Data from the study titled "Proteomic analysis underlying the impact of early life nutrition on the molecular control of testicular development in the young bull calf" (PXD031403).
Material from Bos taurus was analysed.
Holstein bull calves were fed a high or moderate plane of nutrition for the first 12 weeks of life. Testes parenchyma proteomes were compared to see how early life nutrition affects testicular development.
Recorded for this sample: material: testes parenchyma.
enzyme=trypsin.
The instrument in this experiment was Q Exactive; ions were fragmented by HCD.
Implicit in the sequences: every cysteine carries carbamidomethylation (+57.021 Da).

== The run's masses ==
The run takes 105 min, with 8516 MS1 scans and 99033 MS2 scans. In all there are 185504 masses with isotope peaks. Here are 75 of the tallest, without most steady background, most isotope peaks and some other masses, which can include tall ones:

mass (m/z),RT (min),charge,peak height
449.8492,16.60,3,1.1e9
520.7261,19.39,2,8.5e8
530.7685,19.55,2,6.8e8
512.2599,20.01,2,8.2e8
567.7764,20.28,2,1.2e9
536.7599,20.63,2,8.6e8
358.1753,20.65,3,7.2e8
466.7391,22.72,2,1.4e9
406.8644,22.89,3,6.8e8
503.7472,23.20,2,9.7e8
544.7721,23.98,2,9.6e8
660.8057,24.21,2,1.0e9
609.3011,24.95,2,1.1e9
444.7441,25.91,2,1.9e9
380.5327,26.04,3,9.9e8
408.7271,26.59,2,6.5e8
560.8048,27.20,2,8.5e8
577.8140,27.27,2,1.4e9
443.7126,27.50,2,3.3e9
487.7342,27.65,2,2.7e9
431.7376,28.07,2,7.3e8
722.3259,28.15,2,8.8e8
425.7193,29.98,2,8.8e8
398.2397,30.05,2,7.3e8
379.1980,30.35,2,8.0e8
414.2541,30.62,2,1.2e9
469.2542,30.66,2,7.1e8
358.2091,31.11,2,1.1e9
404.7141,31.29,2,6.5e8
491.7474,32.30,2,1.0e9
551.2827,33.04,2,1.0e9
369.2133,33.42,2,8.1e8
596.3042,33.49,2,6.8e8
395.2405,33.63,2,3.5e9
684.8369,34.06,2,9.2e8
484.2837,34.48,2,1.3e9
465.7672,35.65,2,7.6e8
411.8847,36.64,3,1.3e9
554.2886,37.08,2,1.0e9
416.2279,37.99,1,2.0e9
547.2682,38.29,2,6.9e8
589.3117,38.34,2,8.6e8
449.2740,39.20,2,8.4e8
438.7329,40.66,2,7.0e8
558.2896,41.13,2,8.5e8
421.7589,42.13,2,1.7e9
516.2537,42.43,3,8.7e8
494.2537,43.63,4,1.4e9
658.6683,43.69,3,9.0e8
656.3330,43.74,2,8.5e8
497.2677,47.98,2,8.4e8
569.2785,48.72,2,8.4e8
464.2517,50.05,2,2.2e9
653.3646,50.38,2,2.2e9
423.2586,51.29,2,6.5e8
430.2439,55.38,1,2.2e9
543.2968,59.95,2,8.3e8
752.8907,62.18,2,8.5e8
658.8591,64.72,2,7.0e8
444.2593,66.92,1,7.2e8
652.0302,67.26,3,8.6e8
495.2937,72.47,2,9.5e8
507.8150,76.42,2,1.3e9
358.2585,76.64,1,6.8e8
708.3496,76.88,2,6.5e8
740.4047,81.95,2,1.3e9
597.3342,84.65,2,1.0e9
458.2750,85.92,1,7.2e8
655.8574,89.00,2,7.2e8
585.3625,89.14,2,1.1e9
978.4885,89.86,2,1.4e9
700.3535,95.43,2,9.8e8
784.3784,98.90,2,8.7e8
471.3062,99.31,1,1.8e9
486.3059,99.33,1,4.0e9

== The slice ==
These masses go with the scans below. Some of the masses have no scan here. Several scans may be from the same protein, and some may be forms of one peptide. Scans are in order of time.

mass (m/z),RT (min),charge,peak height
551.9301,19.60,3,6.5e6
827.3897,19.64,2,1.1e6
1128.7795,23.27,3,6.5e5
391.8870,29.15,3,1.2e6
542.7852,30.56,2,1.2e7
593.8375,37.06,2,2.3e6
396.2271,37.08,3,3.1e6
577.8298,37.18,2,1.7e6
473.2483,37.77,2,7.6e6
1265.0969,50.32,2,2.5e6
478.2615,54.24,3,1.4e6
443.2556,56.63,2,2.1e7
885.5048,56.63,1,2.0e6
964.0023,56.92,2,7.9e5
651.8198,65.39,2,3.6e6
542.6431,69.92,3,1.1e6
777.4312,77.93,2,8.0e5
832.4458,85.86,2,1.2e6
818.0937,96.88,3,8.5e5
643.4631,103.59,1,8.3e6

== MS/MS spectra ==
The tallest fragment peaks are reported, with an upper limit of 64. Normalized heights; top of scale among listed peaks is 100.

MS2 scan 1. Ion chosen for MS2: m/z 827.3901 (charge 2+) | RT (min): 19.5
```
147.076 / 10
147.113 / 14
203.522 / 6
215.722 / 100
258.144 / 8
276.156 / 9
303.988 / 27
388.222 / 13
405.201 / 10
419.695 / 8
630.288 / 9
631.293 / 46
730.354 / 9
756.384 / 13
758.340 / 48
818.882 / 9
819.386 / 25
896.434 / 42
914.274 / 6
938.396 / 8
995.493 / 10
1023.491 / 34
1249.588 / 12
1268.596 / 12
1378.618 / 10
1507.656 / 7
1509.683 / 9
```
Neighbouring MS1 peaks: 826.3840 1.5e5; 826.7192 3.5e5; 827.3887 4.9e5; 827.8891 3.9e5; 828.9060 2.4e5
Peak identities:
  758.340 b8
  631.293 y5
  896.434 y8
  1023.491 b11
  147.113 y1
  1249.588 b13
  1378.618 b14
  995.493 a11
  405.201 y3
  630.288 b6
  818.882 precursor-NH3++
  276.156 y2
  419.695 b9-NH3++
  258.144 y2-H2O
  1507.656 b15
Best candidate: REAGSEGAPPAPEEEK (prob. 90%)

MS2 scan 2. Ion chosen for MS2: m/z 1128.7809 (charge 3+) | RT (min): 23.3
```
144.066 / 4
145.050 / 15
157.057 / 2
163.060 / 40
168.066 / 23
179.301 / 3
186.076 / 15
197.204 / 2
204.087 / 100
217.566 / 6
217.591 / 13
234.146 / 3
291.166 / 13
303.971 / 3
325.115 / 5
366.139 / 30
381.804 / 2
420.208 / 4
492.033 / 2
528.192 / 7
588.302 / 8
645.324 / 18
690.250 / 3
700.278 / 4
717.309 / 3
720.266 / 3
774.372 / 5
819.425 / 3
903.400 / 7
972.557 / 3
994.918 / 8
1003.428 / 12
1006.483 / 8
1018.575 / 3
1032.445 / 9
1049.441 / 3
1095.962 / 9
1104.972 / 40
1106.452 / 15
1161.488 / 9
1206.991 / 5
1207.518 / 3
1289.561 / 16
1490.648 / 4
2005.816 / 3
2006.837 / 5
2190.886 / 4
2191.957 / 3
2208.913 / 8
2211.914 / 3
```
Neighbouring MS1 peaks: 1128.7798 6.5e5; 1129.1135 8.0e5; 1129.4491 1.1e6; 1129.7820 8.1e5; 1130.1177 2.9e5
Peak identities:
  204.087 HexNAc
  1104.972 Y1++
  366.139 HexHexNAc
  168.066 HexNAc-2H2O
  645.324 y7
  1289.561 y12
  186.076 HexNAc-H2O
  291.166 y3
  1003.428 Y0++
  1161.488 y11
  1032.445 y10
  2208.913 Y1
  588.302 y6
  903.400 y9
  528.192 Hex2HexNAc
  774.372 y8
  700.278 b7-NH3
  144.066 HexNAc fragment
  420.208 y4
  717.309 b7
  2005.816 Y0
  234.146 y2
Best candidate: EN(HexNAc2Hex6)GTDTVQEEEEGPAEGSK (prob. 90%)

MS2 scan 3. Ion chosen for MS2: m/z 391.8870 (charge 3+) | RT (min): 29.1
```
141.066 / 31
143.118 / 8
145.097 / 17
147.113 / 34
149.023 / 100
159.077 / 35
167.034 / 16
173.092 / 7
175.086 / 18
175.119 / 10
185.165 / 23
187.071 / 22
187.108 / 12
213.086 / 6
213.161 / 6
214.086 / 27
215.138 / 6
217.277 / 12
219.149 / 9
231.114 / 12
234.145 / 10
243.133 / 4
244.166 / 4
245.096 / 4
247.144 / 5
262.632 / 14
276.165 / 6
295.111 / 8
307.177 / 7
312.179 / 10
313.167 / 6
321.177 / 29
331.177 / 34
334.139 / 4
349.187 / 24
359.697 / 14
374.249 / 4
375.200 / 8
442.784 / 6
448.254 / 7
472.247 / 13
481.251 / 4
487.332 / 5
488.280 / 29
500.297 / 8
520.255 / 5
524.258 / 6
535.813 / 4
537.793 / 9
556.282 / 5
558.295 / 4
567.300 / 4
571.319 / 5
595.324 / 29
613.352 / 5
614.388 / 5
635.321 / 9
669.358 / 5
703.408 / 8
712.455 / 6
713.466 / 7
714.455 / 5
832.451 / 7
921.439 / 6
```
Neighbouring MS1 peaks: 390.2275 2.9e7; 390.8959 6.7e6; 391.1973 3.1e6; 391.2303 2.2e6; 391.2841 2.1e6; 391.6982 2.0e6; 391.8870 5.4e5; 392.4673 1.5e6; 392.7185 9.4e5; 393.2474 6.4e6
Peak identities:
  147.113 y1
  185.165 a2
  472.247 y8-H2O++
  537.793 y9++
  703.408 y6
  832.451 y7
  213.161 b2
  487.332 y4
  374.249 y3
  481.251 y8++
Best candidate: VLEESELARK (prob. 90%)

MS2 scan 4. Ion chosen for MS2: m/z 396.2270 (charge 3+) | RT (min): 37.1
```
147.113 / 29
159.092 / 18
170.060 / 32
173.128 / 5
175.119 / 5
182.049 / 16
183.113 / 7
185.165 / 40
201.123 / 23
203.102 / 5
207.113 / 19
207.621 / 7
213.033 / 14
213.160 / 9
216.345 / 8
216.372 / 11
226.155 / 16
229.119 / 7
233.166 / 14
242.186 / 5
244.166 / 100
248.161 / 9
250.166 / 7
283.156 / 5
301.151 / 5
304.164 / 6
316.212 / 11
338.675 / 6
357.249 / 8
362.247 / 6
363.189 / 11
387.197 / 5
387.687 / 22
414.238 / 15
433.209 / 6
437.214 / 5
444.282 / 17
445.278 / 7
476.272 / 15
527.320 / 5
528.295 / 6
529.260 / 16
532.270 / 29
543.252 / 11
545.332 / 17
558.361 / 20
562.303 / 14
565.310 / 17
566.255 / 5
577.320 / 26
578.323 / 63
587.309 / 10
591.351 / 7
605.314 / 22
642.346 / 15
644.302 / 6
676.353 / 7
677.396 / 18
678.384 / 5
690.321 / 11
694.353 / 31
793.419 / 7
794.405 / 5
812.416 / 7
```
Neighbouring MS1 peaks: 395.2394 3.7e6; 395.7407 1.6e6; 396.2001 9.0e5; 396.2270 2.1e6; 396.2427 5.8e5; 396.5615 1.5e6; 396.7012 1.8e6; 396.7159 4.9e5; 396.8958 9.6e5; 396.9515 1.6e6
Peak identities:
  244.166 y2
  147.113 y1
  444.282 y4
  545.332 y5
  226.155 y2-H2O
  642.346 b6
  414.238 b4
  357.249 y3
  207.621 b4++
  812.416 b8-H2O
  301.151 internal-KGD
  242.186 b2
  527.320 b5
Best candidate: IKGDLDTSIPK (prob. 99%)
Apparently also in the isolation window: TEREQFVEFRDK (4+, m/z 396.70): b3 387.197, y4 565.310, b5 644.302, y5 694.353, y6 793.419

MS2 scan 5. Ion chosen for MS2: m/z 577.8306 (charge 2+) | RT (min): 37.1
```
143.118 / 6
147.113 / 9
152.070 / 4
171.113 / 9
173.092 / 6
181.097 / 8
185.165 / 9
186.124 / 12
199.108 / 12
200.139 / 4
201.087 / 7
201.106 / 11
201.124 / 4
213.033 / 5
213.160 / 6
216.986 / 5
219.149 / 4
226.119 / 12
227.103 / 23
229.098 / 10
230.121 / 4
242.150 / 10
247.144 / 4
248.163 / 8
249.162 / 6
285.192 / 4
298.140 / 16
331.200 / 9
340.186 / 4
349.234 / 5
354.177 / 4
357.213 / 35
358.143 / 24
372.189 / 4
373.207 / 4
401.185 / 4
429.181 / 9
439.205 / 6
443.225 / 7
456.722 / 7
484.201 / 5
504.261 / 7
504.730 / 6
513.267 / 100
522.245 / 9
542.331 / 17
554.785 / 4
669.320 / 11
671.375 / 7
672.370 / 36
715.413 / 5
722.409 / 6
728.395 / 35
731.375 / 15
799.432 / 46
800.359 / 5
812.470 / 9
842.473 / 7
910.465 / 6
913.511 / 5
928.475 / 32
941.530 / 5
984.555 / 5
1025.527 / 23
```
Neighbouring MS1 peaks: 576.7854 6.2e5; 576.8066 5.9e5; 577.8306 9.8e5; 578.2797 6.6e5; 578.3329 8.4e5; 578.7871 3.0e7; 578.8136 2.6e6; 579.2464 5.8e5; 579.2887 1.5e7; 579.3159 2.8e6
Peak identities:
  672.370 y6
  242.150 b3
  147.113 y1
  171.113 b2
  842.473 y8
  143.118 a2
  913.511 y9
  984.555 y10
Best candidate: VAAAGIPQVNSK (prob. 90%)
Apparently also in the isolation window: MPEAGEGKPQI (2+, m/z 578.79): y3 357.213, b3 358.143, b4 429.181, y5 542.331, y6 671.375, y7 728.395, y8 799.432, b8 800.359, y9 928.475, y10 1025.527

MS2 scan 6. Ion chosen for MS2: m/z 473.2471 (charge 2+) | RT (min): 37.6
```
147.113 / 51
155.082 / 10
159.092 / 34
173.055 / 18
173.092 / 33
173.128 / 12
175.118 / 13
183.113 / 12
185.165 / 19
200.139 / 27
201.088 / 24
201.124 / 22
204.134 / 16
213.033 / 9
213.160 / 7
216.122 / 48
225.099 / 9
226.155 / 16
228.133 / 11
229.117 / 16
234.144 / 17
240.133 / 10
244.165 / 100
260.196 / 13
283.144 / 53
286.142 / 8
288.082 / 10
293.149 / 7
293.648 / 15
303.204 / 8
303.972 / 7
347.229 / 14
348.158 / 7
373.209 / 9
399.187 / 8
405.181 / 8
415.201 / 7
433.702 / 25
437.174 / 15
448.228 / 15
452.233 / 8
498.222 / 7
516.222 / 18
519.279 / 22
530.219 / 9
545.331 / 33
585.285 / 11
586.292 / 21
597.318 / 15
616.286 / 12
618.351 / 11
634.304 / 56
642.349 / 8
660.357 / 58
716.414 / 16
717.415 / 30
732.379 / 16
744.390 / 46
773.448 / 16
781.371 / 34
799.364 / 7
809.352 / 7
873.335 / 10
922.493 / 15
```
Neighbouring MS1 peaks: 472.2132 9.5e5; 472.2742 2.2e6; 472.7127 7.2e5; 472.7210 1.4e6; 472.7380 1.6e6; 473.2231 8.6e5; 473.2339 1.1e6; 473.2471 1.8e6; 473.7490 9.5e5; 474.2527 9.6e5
Compared with scan 4, this peptide measures about 241.18 Da lighter. Recurring here: scan 4's y1, y2 and y5. Moved by the same mass: that scan's b4 to 173.055 (b2 here), b5 to 286.142 (b3 here).
Peak identities:
  244.165 y2
  660.357 y6
  147.113 y1
  781.371 b8-H2O
  545.331 y5
  173.055 b2
  226.155 y2-H2O
  773.448 y7
  286.142 b3
  642.349 y6-H2O
Best candidate: GDLDTSIPK (prob. 99%)

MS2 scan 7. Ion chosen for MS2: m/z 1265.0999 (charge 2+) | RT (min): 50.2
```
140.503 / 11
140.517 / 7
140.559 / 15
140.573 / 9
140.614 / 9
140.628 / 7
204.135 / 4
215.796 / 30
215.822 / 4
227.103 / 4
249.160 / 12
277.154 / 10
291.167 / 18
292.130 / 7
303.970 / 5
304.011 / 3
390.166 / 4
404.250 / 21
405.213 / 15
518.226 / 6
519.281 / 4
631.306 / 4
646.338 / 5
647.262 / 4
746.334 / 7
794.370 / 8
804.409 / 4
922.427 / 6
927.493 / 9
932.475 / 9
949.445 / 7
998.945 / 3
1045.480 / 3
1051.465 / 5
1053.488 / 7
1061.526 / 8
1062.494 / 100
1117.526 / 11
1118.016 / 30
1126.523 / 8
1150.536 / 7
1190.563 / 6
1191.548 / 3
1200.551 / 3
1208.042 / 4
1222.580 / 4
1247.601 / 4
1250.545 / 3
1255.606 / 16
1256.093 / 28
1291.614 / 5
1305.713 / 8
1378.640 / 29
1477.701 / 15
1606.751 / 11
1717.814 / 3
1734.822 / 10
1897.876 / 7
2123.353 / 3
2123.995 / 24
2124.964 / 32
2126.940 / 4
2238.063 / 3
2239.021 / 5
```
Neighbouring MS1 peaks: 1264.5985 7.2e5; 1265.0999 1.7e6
Peak identities:
  1062.494 y18++
  2124.964 b17
  1118.016 y19-NH3++
  1378.640 y12
  1256.093 precursor-NH3++
  2123.995 y18
  404.250 y4
  291.167 y3
  1255.606 precursor-H2O++
  1477.701 y13
  405.213 b3
  249.160 a2
  1117.526 y19-H2O++
  1606.751 y14
  1734.822 y15
  277.154 b2
  932.475 y8
  1126.523 y19++
  1061.526 y9
  794.370 b6
  1897.876 y16
  1053.488 y18-H2O++
  1150.536 b9
  292.130 internal-YQ
  746.334 internal-PEYQEV
  949.445 y16++
  518.226 internal-YQPE
  1190.563 y10
  922.427 b7
  1291.614 y11
  1051.465 b8
  631.306 b5
  1208.042 y20++
  804.409 y7
  227.103 internal-PE
  204.135 y2
  390.166 internal-PEY
  519.281 y5
  647.262 internal-PEYQE
  1717.814 y15-NH3
  1191.548 b20++
  2238.063 b18
Best candidate: LYQPEYQEVSTEEQREDISGK as its M+1 isotope (prob. 99%)

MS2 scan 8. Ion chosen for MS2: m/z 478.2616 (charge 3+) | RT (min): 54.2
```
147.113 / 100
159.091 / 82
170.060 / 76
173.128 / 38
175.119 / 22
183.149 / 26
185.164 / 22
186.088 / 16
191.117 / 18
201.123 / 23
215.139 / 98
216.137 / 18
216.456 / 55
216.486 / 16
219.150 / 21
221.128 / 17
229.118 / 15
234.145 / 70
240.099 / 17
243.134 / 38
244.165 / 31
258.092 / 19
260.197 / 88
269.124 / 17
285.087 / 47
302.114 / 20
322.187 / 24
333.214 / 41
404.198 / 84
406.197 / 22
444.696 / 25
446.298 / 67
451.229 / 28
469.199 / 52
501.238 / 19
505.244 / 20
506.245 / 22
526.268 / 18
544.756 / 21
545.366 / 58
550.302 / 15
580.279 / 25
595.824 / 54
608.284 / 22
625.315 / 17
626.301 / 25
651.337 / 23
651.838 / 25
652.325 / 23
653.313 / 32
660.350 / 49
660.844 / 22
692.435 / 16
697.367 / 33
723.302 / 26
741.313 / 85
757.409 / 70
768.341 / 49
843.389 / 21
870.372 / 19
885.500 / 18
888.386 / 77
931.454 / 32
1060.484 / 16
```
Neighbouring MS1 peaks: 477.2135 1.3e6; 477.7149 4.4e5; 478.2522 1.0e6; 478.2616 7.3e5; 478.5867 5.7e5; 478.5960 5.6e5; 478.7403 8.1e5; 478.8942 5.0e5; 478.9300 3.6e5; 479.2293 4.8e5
Peak identities:
  147.113 y1
  215.139 a2
  260.197 y2
  757.409 y7
  595.824 y11++
  660.350 y12++
  243.134 b2
  651.838 y12-NH3++
  651.337 y12-H2O++
  885.500 y8
Best candidate: IEGTFKGPEVDLK (prob. 99%)

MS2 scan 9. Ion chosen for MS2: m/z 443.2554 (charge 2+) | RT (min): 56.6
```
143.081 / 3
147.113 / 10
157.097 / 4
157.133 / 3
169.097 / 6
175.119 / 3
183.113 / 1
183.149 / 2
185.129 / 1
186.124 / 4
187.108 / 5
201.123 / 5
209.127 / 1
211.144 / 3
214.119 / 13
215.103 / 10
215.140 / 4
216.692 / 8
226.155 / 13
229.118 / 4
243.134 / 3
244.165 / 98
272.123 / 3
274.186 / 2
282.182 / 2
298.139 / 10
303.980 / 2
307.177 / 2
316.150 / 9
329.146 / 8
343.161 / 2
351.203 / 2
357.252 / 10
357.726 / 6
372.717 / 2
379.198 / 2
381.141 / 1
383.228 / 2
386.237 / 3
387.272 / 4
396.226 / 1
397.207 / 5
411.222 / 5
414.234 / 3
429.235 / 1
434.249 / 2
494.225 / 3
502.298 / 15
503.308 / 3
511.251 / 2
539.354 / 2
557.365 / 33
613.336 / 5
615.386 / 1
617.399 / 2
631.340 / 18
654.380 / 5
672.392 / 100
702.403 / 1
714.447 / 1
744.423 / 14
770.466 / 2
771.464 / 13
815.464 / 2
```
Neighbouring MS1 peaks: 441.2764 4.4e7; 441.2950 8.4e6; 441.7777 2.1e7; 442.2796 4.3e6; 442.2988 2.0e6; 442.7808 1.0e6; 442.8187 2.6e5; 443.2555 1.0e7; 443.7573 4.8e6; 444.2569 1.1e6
Peak identities:
  672.392 y6
  244.165 y2
  557.365 y5
  226.155 y2-H2O
  214.119 b3
  771.464 y7
  215.103 internal-VD
  298.139 internal-DLS-H2O
  357.252 y3
  147.113 y1
  316.150 internal-DLS
  329.146 b4
  201.123 internal-LS
  654.380 y6-H2O
  187.108 internal-VD-CO
  157.097 internal-GV
  229.118 internal-DL
  186.124 a3
  272.123 internal-GVD
  386.237 y7++
  211.144 internal-LP
  183.149 internal-LP-CO
  511.251 b6-H2O
  539.354 y5-H2O
  434.249 precursor-H2O++
  183.113 internal-LS-H2O
  429.235 internal-DLSL
Best candidate: GGVDLSLPK (prob. 99%)

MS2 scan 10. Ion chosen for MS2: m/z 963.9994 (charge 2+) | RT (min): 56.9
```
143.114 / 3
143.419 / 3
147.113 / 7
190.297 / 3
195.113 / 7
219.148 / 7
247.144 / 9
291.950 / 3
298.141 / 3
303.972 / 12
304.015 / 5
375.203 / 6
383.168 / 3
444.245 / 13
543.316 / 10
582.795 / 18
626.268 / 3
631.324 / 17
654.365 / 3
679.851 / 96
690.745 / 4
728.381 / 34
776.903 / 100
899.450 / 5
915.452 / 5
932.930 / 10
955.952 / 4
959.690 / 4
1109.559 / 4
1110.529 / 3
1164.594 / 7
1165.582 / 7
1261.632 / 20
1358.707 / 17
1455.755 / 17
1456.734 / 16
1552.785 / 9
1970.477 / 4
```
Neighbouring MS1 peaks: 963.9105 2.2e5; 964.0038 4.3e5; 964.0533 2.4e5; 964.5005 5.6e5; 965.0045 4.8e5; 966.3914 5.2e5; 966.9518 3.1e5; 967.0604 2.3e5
Peak identities:
  776.903 y16++
  679.851 y14++
  728.381 y15++
  1261.632 y13
  582.795 y12++
  1358.707 y14
  1455.755 y15
  631.324 y13++
  444.245 y4
  543.316 y5
  247.144 b2
  1552.785 y16
  219.148 a2
  1164.594 y12
  195.113 internal-PP
  147.113 y1
  375.203 b3
  899.450 y9
  298.141 internal-PAE
Best candidate: VFQPPPPPPAPSGDVPAEK (prob. 99%)

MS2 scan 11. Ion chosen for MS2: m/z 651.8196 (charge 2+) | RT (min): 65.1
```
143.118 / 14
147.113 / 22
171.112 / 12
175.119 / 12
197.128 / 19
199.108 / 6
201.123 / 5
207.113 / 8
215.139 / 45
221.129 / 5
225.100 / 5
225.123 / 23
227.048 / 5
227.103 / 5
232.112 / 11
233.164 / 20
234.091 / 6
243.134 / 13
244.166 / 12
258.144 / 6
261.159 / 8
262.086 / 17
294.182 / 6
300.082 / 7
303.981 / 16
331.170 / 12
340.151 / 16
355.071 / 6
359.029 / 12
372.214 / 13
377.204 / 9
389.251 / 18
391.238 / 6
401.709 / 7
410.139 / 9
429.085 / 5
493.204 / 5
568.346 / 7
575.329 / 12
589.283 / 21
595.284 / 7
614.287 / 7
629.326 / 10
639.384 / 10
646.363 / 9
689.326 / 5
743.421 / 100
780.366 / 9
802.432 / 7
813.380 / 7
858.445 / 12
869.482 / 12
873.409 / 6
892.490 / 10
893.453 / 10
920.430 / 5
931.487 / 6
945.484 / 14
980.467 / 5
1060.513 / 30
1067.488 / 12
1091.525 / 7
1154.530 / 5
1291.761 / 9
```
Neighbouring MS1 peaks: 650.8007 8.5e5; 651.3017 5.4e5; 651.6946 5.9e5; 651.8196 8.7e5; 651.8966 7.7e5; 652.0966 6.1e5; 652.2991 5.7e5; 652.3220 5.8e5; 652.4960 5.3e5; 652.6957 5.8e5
Peak identities:
  743.421 y6
  215.139 a2
  1060.513 y9
  225.123 b2-H2O
  389.251 y3
  340.151 b3-H2O
  945.484 y8
  243.134 b2
  372.214 y6++
  575.329 y4
  858.445 y7
  175.119 y1
  646.363 y5
Best candidate: ELDSDPAWTLR (prob. 99%)

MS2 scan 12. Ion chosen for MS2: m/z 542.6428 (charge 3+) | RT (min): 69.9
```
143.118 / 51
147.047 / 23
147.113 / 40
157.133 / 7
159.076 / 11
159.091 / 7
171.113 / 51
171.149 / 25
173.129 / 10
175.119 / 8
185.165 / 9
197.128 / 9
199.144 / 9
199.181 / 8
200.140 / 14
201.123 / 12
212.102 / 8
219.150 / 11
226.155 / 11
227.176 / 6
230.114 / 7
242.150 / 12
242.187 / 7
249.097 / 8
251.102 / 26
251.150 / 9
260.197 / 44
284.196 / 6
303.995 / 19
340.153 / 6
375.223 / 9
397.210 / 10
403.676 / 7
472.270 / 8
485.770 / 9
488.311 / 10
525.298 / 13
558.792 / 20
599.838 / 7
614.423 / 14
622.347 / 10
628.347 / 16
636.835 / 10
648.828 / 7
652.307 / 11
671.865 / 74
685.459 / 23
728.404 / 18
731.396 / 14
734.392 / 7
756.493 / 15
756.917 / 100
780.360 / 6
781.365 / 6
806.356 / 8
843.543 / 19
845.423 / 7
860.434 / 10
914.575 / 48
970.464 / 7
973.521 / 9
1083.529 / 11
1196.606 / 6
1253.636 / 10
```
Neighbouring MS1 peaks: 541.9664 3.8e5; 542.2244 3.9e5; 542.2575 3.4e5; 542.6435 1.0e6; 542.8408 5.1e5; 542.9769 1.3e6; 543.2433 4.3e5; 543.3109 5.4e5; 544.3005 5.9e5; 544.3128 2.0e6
Peak identities:
  756.917 y15++
  671.865 y13++
  171.113 b2
  143.118 a2
  260.197 y2
  147.113 y1
  728.404 y14++
  628.347 y12++
  731.396 y7
  525.298 b6
  201.123 internal-IS
  226.155 internal-PK
  860.434 y8
  173.129 internal-IS-CO
  488.311 y4
  973.521 y9
  375.223 y3
  599.838 y11++
  242.187 y2-H2O
  284.196 b3
Best candidate: IGISGPKLEGGELDLK (prob. 99%)
Apparently also in the isolation window: AVASAAAALVLK (2+, m/z 542.84): b3 242.150, y6 614.423, y7 685.459, y8 756.493

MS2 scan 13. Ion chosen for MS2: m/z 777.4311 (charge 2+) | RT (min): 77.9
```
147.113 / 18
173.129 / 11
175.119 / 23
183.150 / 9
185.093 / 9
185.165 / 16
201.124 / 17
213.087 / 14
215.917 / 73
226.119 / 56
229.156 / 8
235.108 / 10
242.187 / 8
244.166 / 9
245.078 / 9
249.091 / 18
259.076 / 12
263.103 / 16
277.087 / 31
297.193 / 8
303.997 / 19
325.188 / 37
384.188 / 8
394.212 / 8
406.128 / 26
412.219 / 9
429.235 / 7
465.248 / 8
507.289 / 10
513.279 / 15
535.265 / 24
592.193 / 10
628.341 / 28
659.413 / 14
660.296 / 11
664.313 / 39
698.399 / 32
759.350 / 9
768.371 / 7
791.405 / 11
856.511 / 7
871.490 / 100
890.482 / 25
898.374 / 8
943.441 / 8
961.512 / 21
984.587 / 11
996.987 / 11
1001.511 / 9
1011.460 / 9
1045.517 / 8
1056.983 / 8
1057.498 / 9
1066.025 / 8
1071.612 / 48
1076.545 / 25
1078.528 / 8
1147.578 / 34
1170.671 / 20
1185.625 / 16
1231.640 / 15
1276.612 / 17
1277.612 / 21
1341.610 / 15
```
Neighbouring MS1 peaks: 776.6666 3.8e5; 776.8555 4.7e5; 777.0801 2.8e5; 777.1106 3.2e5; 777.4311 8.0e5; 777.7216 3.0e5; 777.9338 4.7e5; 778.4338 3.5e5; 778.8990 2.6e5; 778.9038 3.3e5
Peak identities:
  871.490 y8
  1071.612 y10
  325.188 internal-PQV
  698.399 y13++
  1170.671 y11
  147.113 y1
  659.413 y6
  984.587 y9
  412.219 internal-PQVS
  384.188 b4
  242.187 y2-H2O
  465.248 b5-H2O
Best candidate: SAPQVSIPDVNVSLK (prob. 99%)

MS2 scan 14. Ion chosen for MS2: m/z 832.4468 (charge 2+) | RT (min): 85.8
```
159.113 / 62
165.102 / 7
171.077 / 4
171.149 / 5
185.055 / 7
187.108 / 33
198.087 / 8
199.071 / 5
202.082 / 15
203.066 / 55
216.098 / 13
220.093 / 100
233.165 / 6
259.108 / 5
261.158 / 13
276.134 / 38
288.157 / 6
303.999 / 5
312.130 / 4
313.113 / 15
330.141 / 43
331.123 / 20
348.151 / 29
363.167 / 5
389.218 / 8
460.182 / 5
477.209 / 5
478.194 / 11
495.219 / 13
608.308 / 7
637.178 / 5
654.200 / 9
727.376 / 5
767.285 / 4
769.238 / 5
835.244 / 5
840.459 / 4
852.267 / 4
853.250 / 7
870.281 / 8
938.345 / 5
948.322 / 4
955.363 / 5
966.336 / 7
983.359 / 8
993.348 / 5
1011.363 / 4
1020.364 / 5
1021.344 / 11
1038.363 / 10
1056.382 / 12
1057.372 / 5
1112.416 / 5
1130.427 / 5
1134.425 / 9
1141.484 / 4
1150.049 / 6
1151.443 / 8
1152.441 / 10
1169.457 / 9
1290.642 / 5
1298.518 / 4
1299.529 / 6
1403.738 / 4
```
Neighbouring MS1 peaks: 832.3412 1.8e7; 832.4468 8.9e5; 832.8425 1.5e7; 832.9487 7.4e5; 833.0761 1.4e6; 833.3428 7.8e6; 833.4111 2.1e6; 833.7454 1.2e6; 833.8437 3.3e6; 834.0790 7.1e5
Peak identities:
  261.158 y2
  1290.642 b11
  1403.738 b12
Best candidate: MAALDREVQYLLNK (prob. 60%); else none of these (prob. 40%)

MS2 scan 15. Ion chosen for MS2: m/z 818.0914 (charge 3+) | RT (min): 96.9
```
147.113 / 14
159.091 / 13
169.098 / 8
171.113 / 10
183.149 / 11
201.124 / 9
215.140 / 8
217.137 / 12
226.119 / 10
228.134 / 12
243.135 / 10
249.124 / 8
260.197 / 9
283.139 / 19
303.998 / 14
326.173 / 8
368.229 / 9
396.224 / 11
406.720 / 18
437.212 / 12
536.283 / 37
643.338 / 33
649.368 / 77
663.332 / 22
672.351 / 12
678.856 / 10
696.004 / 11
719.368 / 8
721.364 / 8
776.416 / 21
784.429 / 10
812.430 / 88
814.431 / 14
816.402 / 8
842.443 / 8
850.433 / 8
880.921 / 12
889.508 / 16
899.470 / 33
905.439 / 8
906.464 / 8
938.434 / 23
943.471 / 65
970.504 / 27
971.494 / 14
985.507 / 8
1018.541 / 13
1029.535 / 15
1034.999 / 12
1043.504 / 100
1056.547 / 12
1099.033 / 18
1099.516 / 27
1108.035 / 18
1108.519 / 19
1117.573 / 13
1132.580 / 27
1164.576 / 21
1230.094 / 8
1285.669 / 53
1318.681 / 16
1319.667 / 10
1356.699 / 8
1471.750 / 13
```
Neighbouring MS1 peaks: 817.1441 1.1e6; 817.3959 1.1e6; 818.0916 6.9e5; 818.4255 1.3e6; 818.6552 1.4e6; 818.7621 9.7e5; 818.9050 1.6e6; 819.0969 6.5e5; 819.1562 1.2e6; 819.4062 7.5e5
Peak identities:
  812.430 precursor-NH3+++
  1285.669 y13
  899.470 y9
  643.338 y13++
  970.504 y10
  283.139 b3
  1318.681 b14-NH3
  147.113 y1
  1117.573 y11
  1471.750 y15
  672.351 y6
  228.134 internal-GGL
  396.224 b4
  678.856 y14++
  368.229 a4
  1356.699 y14
  850.433 b9-H2O
  906.464 y18++
  985.507 y20++
  842.443 y8
Best candidate: GPQLSSALNLDAPAFAGGLHFSGPK (prob. 99%)

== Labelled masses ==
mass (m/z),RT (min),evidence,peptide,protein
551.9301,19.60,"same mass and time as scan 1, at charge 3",REAGSEGAPPAPEEEK,HYOU1
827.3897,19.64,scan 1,REAGSEGAPPAPEEEK,HYOU1
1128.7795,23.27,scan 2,EN(HexNAc2Hex6)GTDTVQEEEEGPAEGSK,HYOU1
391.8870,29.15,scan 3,VLEESELARK,PPP1R9B
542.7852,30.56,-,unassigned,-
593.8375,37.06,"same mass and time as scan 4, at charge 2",IKGDLDTSIPK,AHNAK
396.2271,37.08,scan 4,IKGDLDTSIPK,AHNAK
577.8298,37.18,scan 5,VAAAGIPQVNSK,PPP1R9B
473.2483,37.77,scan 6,GDLDTSIPK,AHNAK
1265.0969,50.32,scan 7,LYQPEYQEVSTEEQREDISGK as its M+1 isotope,HYOU1
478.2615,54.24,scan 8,IEGTFKGPEVDLK,AHNAK
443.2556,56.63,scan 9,GGVDLSLPK,AHNAK
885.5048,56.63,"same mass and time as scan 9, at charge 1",GGVDLSLPK,AHNAK
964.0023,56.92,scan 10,VFQPPPPPPAPSGDVPAEK,PPP1R9B
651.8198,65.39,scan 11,ELDSDPAWTLR,UTF1
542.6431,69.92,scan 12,IGISGPKLEGGELDLK,AHNAK
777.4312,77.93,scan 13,SAPQVSIPDVNVSLK,AHNAK
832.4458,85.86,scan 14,MAALDREVQYLLNK (uncertain),"HYOU1, if the peptide is right"
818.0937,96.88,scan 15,GPQLSSALNLDAPAFAGGLHFSGPK,AHNAK
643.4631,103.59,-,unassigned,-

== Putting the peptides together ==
- Scans 1, 2 and 7: 3 peptides of Hypoxia up-regulated protein 1 (HYOU1, A0A3Q1MJM1). These scans cover residues 642-660, 717-732 and 801-821 of its 1049 residues. Scan 14 may belong here too.
- Scans 3, 5 and 10: 3 peptides of Protein phosphatase 1 regulatory subunit 9B (PPP1R9B, A0A3Q1M3I7). These scans cover residues 233-244, 252-270 and 782-791 of its 817 residues.
- Scans 4, 6, 8, 9, 12, 13 and 15: 7 peptides of AHNAK nucleoprotein (AHNAK, A0A3Q1NE82). These scans cover residues 4217-4225, 4275-4285, 4616-4628, 4672-4687, 4934-4948 and 5349-5373 of its 5640 residues.